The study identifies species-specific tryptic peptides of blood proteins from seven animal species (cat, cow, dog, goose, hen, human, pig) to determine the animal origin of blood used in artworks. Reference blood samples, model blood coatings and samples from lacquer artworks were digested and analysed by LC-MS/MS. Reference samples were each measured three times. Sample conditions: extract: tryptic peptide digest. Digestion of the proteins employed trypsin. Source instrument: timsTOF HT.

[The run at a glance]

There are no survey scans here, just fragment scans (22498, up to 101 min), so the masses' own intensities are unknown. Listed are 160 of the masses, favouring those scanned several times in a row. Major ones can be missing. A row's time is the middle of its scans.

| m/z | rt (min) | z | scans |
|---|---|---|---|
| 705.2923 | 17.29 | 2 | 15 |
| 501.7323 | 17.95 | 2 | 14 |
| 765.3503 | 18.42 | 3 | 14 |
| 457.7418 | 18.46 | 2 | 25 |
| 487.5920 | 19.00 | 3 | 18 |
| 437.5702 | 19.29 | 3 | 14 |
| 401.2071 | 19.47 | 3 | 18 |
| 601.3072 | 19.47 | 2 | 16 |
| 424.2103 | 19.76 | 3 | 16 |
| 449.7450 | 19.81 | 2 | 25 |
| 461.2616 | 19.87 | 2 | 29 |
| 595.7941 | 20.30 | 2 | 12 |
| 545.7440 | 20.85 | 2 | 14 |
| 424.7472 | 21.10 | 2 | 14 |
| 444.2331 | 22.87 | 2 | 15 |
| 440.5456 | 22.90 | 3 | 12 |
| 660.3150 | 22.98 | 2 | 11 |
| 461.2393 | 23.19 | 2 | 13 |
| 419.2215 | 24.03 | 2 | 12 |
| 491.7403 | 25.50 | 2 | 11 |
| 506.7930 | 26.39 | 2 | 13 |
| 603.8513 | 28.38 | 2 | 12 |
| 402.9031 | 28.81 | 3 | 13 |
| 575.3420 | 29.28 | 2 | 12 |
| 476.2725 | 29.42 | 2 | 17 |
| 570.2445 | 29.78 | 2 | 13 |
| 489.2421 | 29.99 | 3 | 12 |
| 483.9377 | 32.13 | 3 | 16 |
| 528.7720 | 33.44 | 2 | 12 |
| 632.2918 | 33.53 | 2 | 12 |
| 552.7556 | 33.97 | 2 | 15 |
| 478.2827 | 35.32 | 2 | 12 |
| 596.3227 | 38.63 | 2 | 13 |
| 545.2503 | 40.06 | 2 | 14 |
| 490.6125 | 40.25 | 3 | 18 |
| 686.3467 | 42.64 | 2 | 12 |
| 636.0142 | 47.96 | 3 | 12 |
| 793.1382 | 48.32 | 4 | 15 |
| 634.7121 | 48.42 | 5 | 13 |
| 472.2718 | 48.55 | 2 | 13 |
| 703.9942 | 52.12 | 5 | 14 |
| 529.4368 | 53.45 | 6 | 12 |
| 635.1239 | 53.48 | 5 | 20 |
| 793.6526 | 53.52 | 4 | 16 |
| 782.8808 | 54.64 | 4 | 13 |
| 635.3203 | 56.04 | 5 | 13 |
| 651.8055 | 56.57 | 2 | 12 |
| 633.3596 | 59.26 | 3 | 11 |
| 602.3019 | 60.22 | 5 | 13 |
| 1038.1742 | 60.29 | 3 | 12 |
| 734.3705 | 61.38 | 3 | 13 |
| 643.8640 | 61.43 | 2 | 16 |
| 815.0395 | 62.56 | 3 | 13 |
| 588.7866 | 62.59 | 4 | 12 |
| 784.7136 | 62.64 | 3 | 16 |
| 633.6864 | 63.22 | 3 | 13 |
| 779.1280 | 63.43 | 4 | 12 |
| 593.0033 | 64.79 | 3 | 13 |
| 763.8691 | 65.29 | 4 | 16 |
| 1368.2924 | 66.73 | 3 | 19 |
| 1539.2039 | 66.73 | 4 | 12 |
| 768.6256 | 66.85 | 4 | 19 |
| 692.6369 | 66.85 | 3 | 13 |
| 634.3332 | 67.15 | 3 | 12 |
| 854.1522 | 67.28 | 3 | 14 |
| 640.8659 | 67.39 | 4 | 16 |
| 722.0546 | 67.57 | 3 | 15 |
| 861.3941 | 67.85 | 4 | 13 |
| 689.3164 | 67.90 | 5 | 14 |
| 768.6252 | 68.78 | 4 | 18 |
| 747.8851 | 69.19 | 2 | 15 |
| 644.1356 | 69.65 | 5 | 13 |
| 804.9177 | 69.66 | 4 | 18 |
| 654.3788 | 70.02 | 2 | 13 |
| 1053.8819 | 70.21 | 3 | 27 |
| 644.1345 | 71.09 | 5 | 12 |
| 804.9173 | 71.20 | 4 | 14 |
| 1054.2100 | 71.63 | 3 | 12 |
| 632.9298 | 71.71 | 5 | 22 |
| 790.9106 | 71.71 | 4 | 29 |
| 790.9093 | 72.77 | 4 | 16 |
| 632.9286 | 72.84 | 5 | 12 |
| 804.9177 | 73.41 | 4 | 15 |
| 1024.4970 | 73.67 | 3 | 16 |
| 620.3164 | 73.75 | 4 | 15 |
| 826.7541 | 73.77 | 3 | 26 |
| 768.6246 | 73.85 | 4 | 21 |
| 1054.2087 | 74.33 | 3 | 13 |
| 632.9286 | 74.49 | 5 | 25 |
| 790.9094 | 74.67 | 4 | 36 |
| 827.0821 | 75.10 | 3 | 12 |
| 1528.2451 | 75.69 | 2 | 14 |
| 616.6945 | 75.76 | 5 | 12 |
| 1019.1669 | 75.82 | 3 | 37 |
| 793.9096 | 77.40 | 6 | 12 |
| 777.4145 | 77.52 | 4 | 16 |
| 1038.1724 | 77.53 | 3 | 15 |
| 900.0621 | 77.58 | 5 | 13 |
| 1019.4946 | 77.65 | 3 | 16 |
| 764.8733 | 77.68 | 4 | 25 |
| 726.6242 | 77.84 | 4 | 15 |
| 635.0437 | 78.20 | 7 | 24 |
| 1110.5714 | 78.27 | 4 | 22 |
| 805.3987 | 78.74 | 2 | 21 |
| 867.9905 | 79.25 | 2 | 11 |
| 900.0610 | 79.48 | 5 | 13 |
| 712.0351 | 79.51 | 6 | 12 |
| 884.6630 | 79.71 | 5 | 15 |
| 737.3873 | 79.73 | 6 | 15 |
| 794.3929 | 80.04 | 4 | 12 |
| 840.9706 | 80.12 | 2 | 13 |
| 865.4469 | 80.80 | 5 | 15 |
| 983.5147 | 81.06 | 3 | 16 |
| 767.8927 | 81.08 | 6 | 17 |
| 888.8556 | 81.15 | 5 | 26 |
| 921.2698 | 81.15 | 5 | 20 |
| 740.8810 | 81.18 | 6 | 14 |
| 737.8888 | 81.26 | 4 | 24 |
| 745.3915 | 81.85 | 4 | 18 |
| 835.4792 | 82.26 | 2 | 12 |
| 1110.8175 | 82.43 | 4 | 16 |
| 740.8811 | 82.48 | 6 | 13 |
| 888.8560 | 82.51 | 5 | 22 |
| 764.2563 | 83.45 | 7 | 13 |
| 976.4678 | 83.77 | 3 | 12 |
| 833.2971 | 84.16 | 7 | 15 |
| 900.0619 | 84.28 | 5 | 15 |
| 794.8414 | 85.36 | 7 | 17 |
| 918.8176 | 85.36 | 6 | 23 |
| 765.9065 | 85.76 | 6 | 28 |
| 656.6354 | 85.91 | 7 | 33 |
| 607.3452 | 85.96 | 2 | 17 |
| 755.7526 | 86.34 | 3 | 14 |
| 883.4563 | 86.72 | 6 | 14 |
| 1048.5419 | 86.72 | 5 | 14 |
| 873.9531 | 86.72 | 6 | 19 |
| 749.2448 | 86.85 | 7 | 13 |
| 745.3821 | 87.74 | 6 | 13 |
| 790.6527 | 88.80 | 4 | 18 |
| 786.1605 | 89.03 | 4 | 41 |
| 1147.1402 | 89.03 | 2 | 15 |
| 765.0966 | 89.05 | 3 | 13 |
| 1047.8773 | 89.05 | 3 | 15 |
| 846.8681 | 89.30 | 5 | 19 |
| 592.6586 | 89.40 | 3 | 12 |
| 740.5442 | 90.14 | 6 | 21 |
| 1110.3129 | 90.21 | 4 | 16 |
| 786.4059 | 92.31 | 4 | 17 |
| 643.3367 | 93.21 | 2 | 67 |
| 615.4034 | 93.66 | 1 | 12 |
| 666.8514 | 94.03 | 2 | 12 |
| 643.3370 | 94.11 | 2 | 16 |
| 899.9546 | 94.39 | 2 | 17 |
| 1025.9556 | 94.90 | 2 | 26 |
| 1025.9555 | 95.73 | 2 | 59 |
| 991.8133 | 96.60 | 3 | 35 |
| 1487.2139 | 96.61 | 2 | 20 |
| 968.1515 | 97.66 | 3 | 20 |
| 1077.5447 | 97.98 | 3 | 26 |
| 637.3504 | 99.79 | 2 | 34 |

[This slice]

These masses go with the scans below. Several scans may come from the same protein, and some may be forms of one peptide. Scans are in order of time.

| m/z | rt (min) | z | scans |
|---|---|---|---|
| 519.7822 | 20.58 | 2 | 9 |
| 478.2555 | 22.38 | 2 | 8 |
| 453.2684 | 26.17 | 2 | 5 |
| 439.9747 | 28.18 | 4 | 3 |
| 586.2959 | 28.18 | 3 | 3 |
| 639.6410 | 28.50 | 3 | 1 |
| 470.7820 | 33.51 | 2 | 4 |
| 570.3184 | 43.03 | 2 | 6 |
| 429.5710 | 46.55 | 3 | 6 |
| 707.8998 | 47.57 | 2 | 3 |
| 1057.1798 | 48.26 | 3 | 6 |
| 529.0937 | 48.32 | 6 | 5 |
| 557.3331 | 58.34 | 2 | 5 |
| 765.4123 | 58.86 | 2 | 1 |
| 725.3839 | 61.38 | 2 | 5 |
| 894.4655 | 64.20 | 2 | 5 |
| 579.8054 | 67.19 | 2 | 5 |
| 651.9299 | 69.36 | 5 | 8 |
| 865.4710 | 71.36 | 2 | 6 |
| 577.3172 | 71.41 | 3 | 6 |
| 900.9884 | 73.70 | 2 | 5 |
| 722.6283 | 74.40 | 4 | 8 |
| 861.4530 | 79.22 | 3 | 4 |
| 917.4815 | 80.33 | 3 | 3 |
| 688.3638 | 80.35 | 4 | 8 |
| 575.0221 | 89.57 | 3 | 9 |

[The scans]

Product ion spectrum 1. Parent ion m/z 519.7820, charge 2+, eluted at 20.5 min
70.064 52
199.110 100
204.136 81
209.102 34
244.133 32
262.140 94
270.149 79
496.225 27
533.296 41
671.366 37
Leading candidate: TPAVHASLDK
Conf.: tentative
Source protein: Hemoglobin subunit alpha (HBA, P07405) (or a close relative), if the peptide is right
What each peak is: y2 = 262.140; y5 = 533.296; b2 = 199.110; b3 = 270.149; y2-H2O = 244.133; int HA = 209.102; imm. P = 70.064

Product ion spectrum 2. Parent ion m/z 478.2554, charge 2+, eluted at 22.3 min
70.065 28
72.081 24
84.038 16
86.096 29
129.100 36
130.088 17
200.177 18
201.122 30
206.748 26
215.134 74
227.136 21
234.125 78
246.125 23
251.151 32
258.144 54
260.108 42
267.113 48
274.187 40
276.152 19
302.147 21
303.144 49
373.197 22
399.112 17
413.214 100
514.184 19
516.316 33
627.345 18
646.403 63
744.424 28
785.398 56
Leading candidate: VC[+57.0215]LIGHEK
Conf.: fairly confident
Source protein: BRCA2 DNA repair associated (A0A8B9ETQ5, Anser cygnoides)
What each peak is: y2 = 276.152; y3 = 413.214; b2 = 260.108; b3 = 373.197; y1-NH3 = 130.088; y2-H2O = 258.144; imm. V = 72.081; imm. L/I = 86.096

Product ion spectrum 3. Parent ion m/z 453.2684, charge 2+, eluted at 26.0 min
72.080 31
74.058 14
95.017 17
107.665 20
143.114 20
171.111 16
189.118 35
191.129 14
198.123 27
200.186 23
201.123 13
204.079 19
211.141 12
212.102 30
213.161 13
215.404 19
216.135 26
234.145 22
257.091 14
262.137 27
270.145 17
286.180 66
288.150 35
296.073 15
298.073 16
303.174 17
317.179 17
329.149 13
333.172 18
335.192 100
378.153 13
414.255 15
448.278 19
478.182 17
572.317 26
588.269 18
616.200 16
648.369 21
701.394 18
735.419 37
Leading candidate: AVSTVLTSK
Conf.: fairly confident
Source protein: Hemoglobin subunit alpha (HBA, P07405) (or a close relative)
What each peak is: y2 = 234.145; y3 = 335.192; y4 = 448.278; y7 = 735.419; b2 = 171.111; y2-H2O = 216.135; y3-H2O = 317.179; imm. V = 72.080

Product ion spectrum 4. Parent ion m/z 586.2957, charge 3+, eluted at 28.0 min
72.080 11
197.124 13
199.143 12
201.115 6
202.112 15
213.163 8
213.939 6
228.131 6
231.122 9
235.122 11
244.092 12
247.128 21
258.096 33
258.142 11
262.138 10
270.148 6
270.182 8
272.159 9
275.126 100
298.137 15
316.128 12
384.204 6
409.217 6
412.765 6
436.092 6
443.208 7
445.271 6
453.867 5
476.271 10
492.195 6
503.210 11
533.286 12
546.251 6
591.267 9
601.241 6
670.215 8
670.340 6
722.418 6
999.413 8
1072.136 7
Leading candidate: HHPAEFTPAVHASLDK
Conf.: leaning
Source protein: Hemoglobin subunit alpha (HBA, P07405) (or a close relative), if the peptide is right
What each peak is: y2 = 262.138; y5 = 533.286; y6 = 670.340; b2 = 275.126; b4 = 443.208; y5-H2O++ = 258.142; a2 = 247.128; int ASL = 272.159; int PAE = 298.137; int HASL = 409.217; int PAEFT = 546.251; imm. V = 72.080

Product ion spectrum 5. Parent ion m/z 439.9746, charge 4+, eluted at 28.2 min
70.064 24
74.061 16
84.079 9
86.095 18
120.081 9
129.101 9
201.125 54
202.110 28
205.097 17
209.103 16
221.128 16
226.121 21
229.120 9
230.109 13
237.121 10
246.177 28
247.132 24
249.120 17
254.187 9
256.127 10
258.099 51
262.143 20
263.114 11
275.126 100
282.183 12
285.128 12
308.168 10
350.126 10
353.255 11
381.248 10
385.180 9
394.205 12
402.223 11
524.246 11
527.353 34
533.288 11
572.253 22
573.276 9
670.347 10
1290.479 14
Leading candidate: HHPAEFTPAVHASLDK
Conf.: leaning
Source protein: Hemoglobin subunit alpha (HBA, P07405) (or a close relative), if the peptide is right
What each peak is: y1++ = 74.061; y2 = 262.143; y5 = 533.288; y6 = 670.347; b2 = 275.126; b5 = 572.253; y1-H2O = 129.101; a2 = 247.132; imm. P = 70.064; imm. K-NH3 = 84.079; imm. L/I = 86.095; imm. F = 120.081

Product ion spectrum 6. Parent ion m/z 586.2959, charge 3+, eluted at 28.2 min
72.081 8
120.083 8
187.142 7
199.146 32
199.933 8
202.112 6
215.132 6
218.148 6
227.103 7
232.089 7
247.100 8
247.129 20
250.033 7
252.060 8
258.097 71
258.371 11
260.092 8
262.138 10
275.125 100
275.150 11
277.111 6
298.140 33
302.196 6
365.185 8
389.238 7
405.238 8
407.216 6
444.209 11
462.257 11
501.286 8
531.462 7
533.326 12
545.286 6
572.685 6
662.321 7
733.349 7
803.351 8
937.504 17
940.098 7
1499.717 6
Leading candidate: HHPAEFTPAVHASLDK
Conf.: leaning
Source protein: Hemoglobin subunit alpha (HBA, P07405) (or a close relative), if the peptide is right
What each peak is: y2 = 262.138; y4 = 462.257; y9 = 937.504; b2 = 275.125; a2 = 247.129; int PAE = 298.140; imm. V = 72.081; imm. F = 120.083

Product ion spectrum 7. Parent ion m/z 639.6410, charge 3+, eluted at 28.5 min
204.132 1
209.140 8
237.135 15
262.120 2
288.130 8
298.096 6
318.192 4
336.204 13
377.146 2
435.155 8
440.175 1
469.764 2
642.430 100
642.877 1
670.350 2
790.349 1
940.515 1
Leading candidate: C[+57.0215]HHPAEFTPAVHASLDK
Conf.: leaning
Source protein: Hemoglobin subunit alpha (HBA, P07405) (or a close relative), if the peptide is right
What each peak is: y6 = 670.350; b2 = 298.096; b3 = 435.155; b7++ = 440.175

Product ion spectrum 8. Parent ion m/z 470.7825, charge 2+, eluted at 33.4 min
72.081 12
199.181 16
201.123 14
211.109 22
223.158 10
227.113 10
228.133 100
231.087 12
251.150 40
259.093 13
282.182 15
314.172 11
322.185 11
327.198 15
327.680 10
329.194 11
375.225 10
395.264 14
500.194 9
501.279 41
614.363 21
Leading candidate: VQVLTAGPR
Conf.: leaning
What each peak is: y3 = 329.194; y5 = 501.279; y6 = 614.363; b2 = 228.133; b3 = 327.198; b2-NH3 = 211.109; imm. V = 72.081

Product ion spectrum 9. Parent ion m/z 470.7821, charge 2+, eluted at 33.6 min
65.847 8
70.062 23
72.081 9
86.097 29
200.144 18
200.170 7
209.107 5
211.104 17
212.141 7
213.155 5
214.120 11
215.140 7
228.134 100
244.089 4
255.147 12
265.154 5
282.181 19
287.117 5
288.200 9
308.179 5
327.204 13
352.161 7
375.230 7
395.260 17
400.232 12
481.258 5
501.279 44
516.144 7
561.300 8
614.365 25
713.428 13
Leading candidate: VQVLTAGPR
Conf.: leaning
What each peak is: y4 = 400.232; y5 = 501.279; y6 = 614.365; y7 = 713.428; b2 = 228.134; b3 = 327.204; y2-NH3 = 255.147; int LT = 215.140; imm. V = 72.081; imm. L/I = 86.097

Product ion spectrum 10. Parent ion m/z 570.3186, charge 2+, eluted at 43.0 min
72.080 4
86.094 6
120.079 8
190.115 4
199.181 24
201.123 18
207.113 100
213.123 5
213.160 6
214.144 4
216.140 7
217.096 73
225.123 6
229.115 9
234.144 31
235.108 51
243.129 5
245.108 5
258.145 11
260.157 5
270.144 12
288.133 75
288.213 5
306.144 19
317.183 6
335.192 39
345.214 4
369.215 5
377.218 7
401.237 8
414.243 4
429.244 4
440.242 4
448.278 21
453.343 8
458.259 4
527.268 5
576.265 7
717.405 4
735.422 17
Compared with scan 3, this peptide measures about 234.10 Da heavier. Shared peaks include that scan's y2, y3, y4 and y7.
Leading candidate: FSAVSTVLTSK
Conf.: confident
Source protein: Hemoglobin subunit alpha (HBA, P07405) (or a close relative)
What each peak is: y2 = 234.144; y3 = 335.192; y4 = 448.278; y7 = 735.422; b2 = 235.108; b3 = 306.144; y3-H2O = 317.183; y7-H2O = 717.405; b2-H2O = 217.096; b3-H2O = 288.133; a2 = 207.113; int TV = 201.123; int VL = 213.160; int SAV = 258.145; int STVL = 401.237; imm. V = 72.080; imm. F = 120.079

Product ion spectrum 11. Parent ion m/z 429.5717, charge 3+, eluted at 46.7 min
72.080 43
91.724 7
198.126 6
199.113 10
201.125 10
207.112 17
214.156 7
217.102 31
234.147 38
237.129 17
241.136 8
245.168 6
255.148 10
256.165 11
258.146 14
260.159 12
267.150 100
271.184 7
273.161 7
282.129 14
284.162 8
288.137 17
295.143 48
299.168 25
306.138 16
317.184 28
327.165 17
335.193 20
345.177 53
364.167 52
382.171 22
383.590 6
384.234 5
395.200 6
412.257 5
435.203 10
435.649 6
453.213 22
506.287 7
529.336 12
Relative to scan 10, this peptide measures about 147.07 Da heavier. The peaks in common include that scan's y2 and y3. Moved by the same mass: scan 10's b2 to 382.171 (b3 here), b3 to 453.213 (b4 here).
Leading candidate: FFSAVSTVLTSK
Conf.: fairly confident
Source protein: Hemoglobin subunit alpha (HBA, P07405) (or a close relative)
What each peak is: y2 = 234.147; y3 = 335.193; b2 = 295.143; b3 = 382.171; b4 = 453.213; y3-H2O = 317.184; y5-H2O = 529.336; b3-H2O = 364.167; b4-H2O = 435.203; a2 = 267.150; int TV = 201.125; int SAV = 258.146; int SAVS = 345.177; imm. V = 72.080

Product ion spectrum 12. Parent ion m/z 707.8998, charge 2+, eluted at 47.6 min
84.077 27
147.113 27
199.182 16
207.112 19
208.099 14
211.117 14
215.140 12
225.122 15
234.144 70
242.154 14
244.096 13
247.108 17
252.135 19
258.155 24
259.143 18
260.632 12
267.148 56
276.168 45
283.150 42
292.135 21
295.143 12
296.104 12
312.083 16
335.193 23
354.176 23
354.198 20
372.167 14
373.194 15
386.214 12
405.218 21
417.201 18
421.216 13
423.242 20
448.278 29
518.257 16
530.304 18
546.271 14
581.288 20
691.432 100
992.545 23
Against scan 11, the neutral mass is about 128.09 Da heavier. Recurring here: scan 11's y2 and y3. Moved by the same mass: that scan's b2 to 423.242 (b3 here).
Leading candidate: KFFSAVSTVLTSK
Conf.: confident
Source protein: Hemoglobin subunit alpha (HBA, P07405) (or a close relative)
What each peak is: y1 = 147.113; y2 = 234.144; y3 = 335.193; y4 = 448.278; y10 = 992.545; b2 = 276.168; b3 = 423.242; b2-H2O = 258.155; b2-NH3 = 259.143

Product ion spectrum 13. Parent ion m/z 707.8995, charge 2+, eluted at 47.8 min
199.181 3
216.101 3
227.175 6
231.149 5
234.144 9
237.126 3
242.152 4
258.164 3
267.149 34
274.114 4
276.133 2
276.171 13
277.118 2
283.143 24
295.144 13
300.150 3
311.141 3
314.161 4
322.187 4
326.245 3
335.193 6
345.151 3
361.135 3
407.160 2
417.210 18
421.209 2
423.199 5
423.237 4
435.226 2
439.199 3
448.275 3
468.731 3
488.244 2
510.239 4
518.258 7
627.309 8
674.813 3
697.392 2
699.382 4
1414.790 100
Same precursor as scan 12 and at about the same time. The peaks in common include that scan's b2, b3, y2, y3 and y4.
Leading candidate: KFFSAVSTVLTSK
Conf.: leaning
Source protein: Hemoglobin subunit alpha (HBA, P07405) (or a close relative), if the peptide is right
What each peak is: y2 = 234.144; y3 = 335.193; y4 = 448.275; b2 = 276.171; b3 = 423.237; prec-NH3++ = 699.382; prec = 1414.790

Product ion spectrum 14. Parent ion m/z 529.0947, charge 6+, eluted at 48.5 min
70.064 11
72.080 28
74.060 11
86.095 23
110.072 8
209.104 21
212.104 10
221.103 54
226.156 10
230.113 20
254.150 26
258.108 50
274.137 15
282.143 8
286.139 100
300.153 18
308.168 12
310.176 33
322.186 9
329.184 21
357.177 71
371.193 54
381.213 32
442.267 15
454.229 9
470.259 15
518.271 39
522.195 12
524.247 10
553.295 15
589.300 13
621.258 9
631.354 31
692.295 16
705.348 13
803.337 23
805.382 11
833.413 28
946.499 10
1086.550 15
Leading candidate: not identified

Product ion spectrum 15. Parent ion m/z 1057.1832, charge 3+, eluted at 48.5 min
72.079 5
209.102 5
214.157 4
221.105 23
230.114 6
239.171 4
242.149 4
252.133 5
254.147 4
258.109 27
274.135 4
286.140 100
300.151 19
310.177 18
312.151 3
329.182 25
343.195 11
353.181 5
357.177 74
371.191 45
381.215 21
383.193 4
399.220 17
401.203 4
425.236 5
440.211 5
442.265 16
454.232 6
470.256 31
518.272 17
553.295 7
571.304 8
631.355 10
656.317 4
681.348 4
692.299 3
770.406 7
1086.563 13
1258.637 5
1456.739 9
Leading candidate: unassigned

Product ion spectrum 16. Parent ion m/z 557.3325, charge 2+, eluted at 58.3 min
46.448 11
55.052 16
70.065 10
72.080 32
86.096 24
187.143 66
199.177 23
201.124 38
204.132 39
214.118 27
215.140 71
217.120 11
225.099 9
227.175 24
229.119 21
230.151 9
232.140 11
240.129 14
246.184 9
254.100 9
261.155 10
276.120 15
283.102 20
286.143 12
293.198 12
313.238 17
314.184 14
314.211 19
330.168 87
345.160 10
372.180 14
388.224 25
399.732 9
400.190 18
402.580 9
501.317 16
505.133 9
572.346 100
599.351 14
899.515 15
Leading candidate: TLDLVALGVGR
Conf.: confident
Source protein: Cationic amino acid transporter C-terminal domain-containing protein (LOC101095423, A0ABI7ZEN1)
What each peak is: y2 = 232.140; y4 = 388.224; y5 = 501.317; y6 = 572.346; y9 = 899.515; b2 = 215.140; b3 = 330.168; y3-NH3 = 314.184; a2 = 187.143; int LD-CO = 201.124; int GVG = 214.118; int LD = 229.119; imm. V = 72.080; imm. L/I = 86.096

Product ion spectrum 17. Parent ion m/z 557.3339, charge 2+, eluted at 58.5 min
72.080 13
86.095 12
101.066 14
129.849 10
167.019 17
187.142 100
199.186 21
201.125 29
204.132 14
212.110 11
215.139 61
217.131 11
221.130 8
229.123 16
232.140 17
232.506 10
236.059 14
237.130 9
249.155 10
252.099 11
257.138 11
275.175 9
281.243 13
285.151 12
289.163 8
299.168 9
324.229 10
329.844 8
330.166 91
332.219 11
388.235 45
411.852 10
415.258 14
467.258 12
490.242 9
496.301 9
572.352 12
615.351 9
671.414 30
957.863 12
The same precursor as scan 16 and at about the same time. Shared peaks include that scan's b2, b3, y2, y4 and y6.
Leading candidate: TLDLVALGVGR
Conf.: confident
Source protein: Cationic amino acid transporter C-terminal domain-containing protein (LOC101095423, A0ABI7ZEN1)
What each peak is: y2 = 232.140; y4 = 388.235; y6 = 572.352; y7 = 671.414; b2 = 215.139; b3 = 330.166; a2 = 187.142; imm. V = 72.080; imm. L/I = 86.095

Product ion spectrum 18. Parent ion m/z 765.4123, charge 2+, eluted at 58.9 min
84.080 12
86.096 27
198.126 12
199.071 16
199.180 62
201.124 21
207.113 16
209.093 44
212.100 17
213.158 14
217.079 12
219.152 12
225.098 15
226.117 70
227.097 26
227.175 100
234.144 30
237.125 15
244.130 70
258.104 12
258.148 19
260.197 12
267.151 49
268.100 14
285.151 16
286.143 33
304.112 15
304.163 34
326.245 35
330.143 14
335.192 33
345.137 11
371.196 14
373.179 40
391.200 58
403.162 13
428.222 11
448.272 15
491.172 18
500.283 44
Compared with scan 12, the neutral mass is about 115.02 Da heavier. The peaks in common include that scan's y2, y3 and y4. Moved by the same mass: that scan's b2 to 391.200 (b3 here).
Leading candidate: DKFFSAVSTVLTSK
Conf.: tentative
Source protein: Hemoglobin subunit alpha (HBA, P07405) (or a close relative), if the peptide is right
What each peak is: y2 = 234.144; y3 = 335.192; y4 = 448.272; b2 = 244.130; b3 = 391.200; b2-H2O = 226.117; imm. K-NH3 = 84.080; imm. L/I = 86.096

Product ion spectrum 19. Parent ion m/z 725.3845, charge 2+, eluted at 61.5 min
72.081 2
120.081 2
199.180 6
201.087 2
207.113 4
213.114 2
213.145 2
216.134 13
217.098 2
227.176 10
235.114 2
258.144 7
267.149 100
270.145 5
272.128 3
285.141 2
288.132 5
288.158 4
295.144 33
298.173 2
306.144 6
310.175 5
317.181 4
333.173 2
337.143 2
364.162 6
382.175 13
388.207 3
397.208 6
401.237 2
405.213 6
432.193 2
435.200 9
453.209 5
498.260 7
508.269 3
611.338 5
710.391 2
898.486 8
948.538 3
Compared with scan 11, the neutral mass is about 163.06 Da heavier. Recurring here: scan 11's b2, b3 and b4. Moved by the same mass: scan 11's y2 to 397.208 (y3 here), y3 to 498.260 (y4 here).
Leading candidate: FFSAVSTVLTSKY
Conf.: confident
Source protein: Hemoglobin subunit alpha (HBA, P07405) (or a close relative)
What each peak is: y2 = 310.175; y3 = 397.208; y4 = 498.260; y5 = 611.338; y8 = 898.486; b2 = 295.144; b3 = 382.175; b4 = 453.209; b3-H2O = 364.162; b4-H2O = 435.200; a2 = 267.149; int SK = 216.134; int SAV = 258.144; int FSA-H2O = 288.132; int FSA = 306.144; int TSK = 317.181; int STVL = 401.237; int FSAV = 405.213; imm. V = 72.081; imm. F = 120.081

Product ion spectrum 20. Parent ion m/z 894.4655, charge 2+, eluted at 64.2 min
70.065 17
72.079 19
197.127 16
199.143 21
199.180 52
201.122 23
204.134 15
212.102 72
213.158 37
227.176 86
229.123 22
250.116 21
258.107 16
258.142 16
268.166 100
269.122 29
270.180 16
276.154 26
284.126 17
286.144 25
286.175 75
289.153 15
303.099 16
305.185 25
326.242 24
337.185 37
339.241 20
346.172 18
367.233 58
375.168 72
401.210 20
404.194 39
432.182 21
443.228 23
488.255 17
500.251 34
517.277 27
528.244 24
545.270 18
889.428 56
Leading candidate: LGPNYLQIPVNC[+57.0215]PFR
Conf.: tentative
Source protein: Catalase (CAT, A0ABI7Z787), if the peptide is right
What each peak is: y7 = 889.428; b3 = 268.166; b5 = 545.270; b5-NH3 = 528.244; a5 = 517.277; imm. P = 70.065; imm. V = 72.079

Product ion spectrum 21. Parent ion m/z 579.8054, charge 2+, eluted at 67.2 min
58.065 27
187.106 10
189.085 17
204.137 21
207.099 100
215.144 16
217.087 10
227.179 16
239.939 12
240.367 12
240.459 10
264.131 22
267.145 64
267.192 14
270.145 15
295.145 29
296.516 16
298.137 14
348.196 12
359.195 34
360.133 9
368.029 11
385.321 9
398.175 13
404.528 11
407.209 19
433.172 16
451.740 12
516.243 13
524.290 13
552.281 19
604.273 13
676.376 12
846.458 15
Leading candidate: FFSAVSTVLTS
Conf.: leaning
Source protein: Hemoglobin subunit alpha (HBA, P07405) (or a close relative), if the peptide is right
What each peak is: y2 = 207.099; b2 = 295.145; b5 = 552.281; y2-H2O = 189.085; y9-H2O = 846.458; a2 = 267.145; a5 = 524.290; int AVST = 359.195

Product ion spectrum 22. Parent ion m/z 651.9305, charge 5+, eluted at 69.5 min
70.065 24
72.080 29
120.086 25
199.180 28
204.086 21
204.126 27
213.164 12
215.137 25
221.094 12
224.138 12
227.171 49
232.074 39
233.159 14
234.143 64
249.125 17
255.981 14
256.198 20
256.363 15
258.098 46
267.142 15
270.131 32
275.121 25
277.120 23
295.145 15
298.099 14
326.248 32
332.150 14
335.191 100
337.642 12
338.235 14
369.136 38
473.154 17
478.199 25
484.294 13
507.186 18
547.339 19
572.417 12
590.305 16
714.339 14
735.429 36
Relative to scan 10, the neutral mass is about 2115.99 Da heavier. Recurring here: that scan's y2, y3 and y7.
Leading candidate: AC[+57.0215]HHPAEFTPAVHASLDKFFSAVSTVLTSK
Conf.: tentative
Source protein: Hemoglobin subunit alpha (HBA, P07405) (or a close relative), if the peptide is right
What each peak is: y2 = 234.143; y3 = 335.191; y5 = 547.339; y7 = 735.429; b2 = 232.074; b3 = 369.136; b6++ = 337.642; imm. P = 70.065; imm. V = 72.080

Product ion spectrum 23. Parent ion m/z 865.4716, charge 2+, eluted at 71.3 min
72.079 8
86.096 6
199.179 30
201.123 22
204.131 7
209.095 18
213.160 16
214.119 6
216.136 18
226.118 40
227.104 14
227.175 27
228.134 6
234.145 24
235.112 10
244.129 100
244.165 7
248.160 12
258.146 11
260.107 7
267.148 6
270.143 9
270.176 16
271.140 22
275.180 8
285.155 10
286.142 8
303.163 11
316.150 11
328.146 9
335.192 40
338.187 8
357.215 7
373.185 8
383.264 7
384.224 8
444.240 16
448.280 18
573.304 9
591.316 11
Against scan 12, the neutral mass is about 315.14 Da heavier. Shared peaks include scan 12's y2, y3 and y4. Shifted by that mass: scan 12's b2 to 591.316 (b5 here).
Leading candidate: SLDKFFSAVSTVLTSK
Conf.: fairly confident
Source protein: Hemoglobin subunit alpha (HBA, P07405) (or a close relative)
What each peak is: y2 = 234.145; y3 = 335.192; y4 = 448.280; b2 = 201.123; b3 = 316.150; b5 = 591.316; y2-H2O = 216.136; b5-H2O = 573.304; int SAV = 258.146; int LDK = 357.215; imm. L/I = 86.096

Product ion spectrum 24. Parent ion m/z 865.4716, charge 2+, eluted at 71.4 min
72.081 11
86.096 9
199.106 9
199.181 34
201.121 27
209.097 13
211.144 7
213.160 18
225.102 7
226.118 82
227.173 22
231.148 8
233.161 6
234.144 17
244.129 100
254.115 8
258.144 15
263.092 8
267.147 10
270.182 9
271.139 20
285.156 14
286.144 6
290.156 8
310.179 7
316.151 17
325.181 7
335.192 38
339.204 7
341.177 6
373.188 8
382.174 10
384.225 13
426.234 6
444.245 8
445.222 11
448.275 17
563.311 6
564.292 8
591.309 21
Same precursor as scan 23 and at about the same time. Shared peaks include that scan's b2, b3, b5, y2, y3 and y4.
Leading candidate: SLDKFFSAVSTVLTSK
Conf.: fairly confident
Source protein: Hemoglobin subunit alpha (HBA, P07405) (or a close relative)
What each peak is: y2 = 234.144; y3 = 335.192; y4 = 448.275; b2 = 201.121; b3 = 316.151; b4 = 444.245; b5 = 591.309; b4-H2O = 426.234; int SAV = 258.144; int FFS = 382.174; imm. V = 72.081; imm. L/I = 86.096

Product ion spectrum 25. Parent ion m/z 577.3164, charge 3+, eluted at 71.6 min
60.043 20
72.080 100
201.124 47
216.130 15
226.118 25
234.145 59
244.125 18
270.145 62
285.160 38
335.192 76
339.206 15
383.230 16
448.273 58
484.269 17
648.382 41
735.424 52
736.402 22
Same neutral mass as scan 23, at another charge and at about the same time. Recurring here: that scan's b2, y2, y3 and y4.
Leading candidate: SLDKFFSAVSTVLTSK
Conf.: fairly confident
Source protein: Hemoglobin subunit alpha (HBA, P07405) (or a close relative)
What each peak is: y2 = 234.145; y3 = 335.192; y4 = 448.273; y6 = 648.382; y7 = 735.424; b2 = 201.124; y4-NH3++ = 216.130; a1 = 60.043; imm. V = 72.080

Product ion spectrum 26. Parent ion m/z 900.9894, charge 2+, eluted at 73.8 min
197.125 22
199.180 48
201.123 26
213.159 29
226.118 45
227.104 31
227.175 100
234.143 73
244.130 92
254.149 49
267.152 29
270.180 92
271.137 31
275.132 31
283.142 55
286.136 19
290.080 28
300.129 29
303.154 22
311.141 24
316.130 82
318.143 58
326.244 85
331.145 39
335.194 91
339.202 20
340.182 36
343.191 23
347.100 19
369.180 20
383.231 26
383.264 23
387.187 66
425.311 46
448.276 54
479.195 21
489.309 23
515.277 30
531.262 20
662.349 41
Relative to scan 23, this peptide measures about 71.04 Da heavier. Recurring here: that scan's y2, y3 and y4. Shifted by that mass: that scan's b3 to 387.187 (b4 here), b5 to 662.349 (b6 here).
Leading candidate: ASLDKFFSAVSTVLTSK
Conf.: leaning
Source protein: Hemoglobin subunit alpha (HBA, P07405) (or a close relative), if the peptide is right
What each peak is: y2 = 234.143; y3 = 335.194; y4 = 448.276; b4 = 387.187; b5 = 515.277; b6 = 662.349; b3-H2O = 254.149; b4-H2O = 369.180

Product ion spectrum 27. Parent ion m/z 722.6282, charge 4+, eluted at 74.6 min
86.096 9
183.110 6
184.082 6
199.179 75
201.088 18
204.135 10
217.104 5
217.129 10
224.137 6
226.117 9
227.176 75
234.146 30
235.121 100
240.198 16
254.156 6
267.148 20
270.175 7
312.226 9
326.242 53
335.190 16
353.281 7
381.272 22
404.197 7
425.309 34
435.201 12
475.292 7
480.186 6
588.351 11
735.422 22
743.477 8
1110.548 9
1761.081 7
Compared with scan 25, the neutral mass is about 1157.56 Da heavier. The peaks in common include that scan's y2, y3 and y7.
Leading candidate: HPAEFTPAVHASLDKFFSAVSTVLTSK
Conf.: tentative
Source protein: Hemoglobin subunit alpha (HBA, P07405) (or a close relative), if the peptide is right
What each peak is: y2 = 234.146; y3 = 335.190; y7 = 735.422; b2 = 235.121; b4 = 435.201; imm. L/I = 86.096

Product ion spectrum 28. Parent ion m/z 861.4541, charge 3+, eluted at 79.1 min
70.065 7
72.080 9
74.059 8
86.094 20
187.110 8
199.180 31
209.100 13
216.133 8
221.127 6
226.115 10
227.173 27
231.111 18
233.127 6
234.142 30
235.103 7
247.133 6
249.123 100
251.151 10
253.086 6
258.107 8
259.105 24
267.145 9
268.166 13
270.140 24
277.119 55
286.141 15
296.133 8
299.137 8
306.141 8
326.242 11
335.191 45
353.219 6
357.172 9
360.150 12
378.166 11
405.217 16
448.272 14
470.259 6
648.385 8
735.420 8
Relative to scan 23, the neutral mass is about 852.41 Da heavier. The peaks in common include that scan's y2, y3 and y4.
Leading candidate: EFTPAVHASLDKFFSAVSTVLTSK
Conf.: fairly confident
Source protein: Hemoglobin subunit alpha (HBA, P07405) (or a close relative)
What each peak is: y1++ = 74.059; y2 = 234.142; y3 = 335.191; y4 = 448.272; y6 = 648.385; y7 = 735.420; b2 = 277.119; b3 = 378.166; y2-H2O = 216.133; b2-H2O = 259.105; b3-H2O = 360.150; a2 = 249.123; int HA = 209.100; int TPA = 270.140; int HAS = 296.133; int FSA = 306.141; imm. P = 70.065; imm. V = 72.080; imm. L/I = 86.094

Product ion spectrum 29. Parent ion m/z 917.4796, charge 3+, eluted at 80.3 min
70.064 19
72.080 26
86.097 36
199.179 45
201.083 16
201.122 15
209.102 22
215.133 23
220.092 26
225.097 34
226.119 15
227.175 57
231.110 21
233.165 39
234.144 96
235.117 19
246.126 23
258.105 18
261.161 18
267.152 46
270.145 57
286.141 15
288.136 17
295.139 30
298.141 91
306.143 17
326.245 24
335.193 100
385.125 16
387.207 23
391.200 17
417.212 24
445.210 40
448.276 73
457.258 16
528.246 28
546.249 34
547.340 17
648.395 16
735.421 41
Compared with scan 28, this peptide measures about 168.08 Da heavier. The peaks in common include that scan's y2, y3, y4, y6 and y7. Shifted by that mass: that scan's b3 to 546.249 (b5 here).
Leading candidate: PAEFTPAVHASLDKFFSAVSTVLTSK
Conf.: fairly confident
Source protein: Hemoglobin subunit alpha (HBA, P07405) (or a close relative)
What each peak is: y2 = 234.144; y3 = 335.193; y4 = 448.276; y5 = 547.340; y6 = 648.395; y7 = 735.421; b3 = 298.141; b4 = 445.210; b5 = 546.249; b5-H2O = 528.246; a3 = 270.145; a4 = 417.212; int SL = 201.122; int HA = 209.102; int FSA-H2O = 288.136; int FSA = 306.143; int DKF = 391.200; imm. P = 70.064; imm. V = 72.080; imm. L/I = 86.097

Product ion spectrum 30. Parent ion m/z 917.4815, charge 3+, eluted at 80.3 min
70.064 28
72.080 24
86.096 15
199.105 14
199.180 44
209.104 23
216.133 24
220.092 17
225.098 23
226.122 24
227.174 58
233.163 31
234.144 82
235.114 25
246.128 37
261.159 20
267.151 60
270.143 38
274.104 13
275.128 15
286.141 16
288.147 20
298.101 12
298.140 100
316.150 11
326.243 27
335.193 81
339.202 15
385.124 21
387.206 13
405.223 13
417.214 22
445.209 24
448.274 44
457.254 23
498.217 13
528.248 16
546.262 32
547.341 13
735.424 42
Same precursor as scan 29 and at about the same time. The peaks in common include scan 29's b3, b4, b5, y2, y3, y4, y5 and y7.
Leading candidate: PAEFTPAVHASLDKFFSAVSTVLTSK
Conf.: fairly confident
Source protein: Hemoglobin subunit alpha (HBA, P07405) (or a close relative)
What each peak is: y2 = 234.144; y3 = 335.193; y4 = 448.274; y5 = 547.341; y7 = 735.424; b3 = 298.140; b4 = 445.209; b5 = 546.262; y2-H2O = 216.133; b5-H2O = 528.248; a3 = 270.143; a4 = 417.214; int HA = 209.104; int SLD = 316.150; int PAVH = 405.223; imm. P = 70.064; imm. V = 72.080; imm. L/I = 86.096

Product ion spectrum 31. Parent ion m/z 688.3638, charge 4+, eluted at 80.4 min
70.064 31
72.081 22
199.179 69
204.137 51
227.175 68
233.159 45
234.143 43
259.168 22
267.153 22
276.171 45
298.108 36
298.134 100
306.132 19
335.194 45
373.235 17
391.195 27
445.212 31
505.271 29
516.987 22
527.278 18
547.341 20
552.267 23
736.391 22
Same neutral mass as scan 30, in a different charge state and at about the same time. Shared peaks include that scan's b3, b4, y2, y3 and y5.
Leading candidate: PAEFTPAVHASLDKFFSAVSTVLTSK
Conf.: tentative
Source protein: Hemoglobin subunit alpha (HBA, P07405) (or a close relative), if the peptide is right
What each peak is: y2 = 234.143; y3 = 335.194; y5 = 547.341; b3 = 298.134; b4 = 445.212; int DKF = 391.195; imm. P = 70.064; imm. V = 72.081

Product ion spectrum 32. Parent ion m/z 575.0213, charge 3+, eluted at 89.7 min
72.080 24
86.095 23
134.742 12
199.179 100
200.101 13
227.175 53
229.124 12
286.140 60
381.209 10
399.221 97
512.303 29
Leading candidate: LLGDILIIVLAAHFSK
Conf.: fairly confident
Source protein: Hemoglobin subunit beta (HBB, P02112, Gallus gallus) (or a close relative)
What each peak is: y3 = 381.209; b2 = 227.175; b4 = 399.221; b5 = 512.303; a2 = 199.179; int LGD = 286.140; imm. V = 72.080; imm. L/I = 86.095

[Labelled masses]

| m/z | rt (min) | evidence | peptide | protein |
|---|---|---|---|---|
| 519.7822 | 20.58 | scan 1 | TPAVHASLDK (only a guess) | HBA (or a close relative), if the peptide is right |
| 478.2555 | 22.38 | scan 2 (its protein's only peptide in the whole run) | VC[+57.0215]LIGHEK | BRCA2 DNA repair associated (A0A8B9ETQ5) (rests on one peptide) |
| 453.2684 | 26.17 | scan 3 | AVSTVLTSK | HBA (or a close relative) |
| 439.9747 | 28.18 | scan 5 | HHPAEFTPAVHASLDK (uncertain) | HBA (or a close relative), if the peptide is right |
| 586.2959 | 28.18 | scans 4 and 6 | HHPAEFTPAVHASLDK (uncertain) | HBA (or a close relative), if the peptide is right |
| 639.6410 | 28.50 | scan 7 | C[+57.0215]HHPAEFTPAVHASLDK (uncertain) | HBA (or a close relative), if the peptide is right |
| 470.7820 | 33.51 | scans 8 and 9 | VQVLTAGPR (uncertain) | - |
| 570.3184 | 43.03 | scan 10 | FSAVSTVLTSK | HBA (or a close relative) |
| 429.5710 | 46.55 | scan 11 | FFSAVSTVLTSK | HBA (or a close relative) |
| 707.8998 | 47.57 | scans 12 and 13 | KFFSAVSTVLTSK | HBA (or a close relative) |
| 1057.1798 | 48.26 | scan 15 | not assigned | - |
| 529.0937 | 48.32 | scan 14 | not assigned | - |
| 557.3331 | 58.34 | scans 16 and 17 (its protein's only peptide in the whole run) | TLDLVALGVGR | Cationic amino acid transporter C-terminal domain-containing protein (A0ABI7ZEN1) (rests on one peptide) |
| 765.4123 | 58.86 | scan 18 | DKFFSAVSTVLTSK (uncertain) | HBA (or a close relative), if the peptide is right |
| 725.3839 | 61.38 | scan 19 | FFSAVSTVLTSKY | HBA (or a close relative) |
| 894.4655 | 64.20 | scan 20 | LGPNYLQIPVNC[+57.0215]PFR (uncertain) | CAT, if the peptide is right |
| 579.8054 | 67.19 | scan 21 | FFSAVSTVLTS (uncertain) | HBA (or a close relative), if the peptide is right |
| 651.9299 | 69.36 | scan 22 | AC[+57.0215]HHPAEFTPAVHASLDKFFSAVSTVLTSK (uncertain) | HBA (or a close relative), if the peptide is right |
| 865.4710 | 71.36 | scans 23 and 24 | SLDKFFSAVSTVLTSK | HBA (or a close relative) |
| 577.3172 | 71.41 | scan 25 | SLDKFFSAVSTVLTSK | HBA (or a close relative) |
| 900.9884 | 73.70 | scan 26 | ASLDKFFSAVSTVLTSK (uncertain) | HBA (or a close relative), if the peptide is right |
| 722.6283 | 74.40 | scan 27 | HPAEFTPAVHASLDKFFSAVSTVLTSK (uncertain) | HBA (or a close relative), if the peptide is right |
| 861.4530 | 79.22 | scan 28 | EFTPAVHASLDKFFSAVSTVLTSK | HBA (or a close relative) |
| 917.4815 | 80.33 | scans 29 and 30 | PAEFTPAVHASLDKFFSAVSTVLTSK | HBA (or a close relative) |
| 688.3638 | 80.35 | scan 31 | PAEFTPAVHASLDKFFSAVSTVLTSK (uncertain) | HBA (or a close relative), if the peptide is right |
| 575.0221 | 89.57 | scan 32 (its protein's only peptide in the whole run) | LLGDILIIVLAAHFSK | HBB (or a close relative) (rests on one peptide) |

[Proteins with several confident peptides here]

- Scans 3, 10, 11, 12, 19, 23, 24, 25, 28, 29 and 30: 8 peptides of Hemoglobin subunit alpha (HBA, P07405). These scans cover residues 114-140 of its 141 residues. Scans 1, 4, 5, 6, 7, 13, 18, 21, 22, 26, 27 and 31 may belong here too.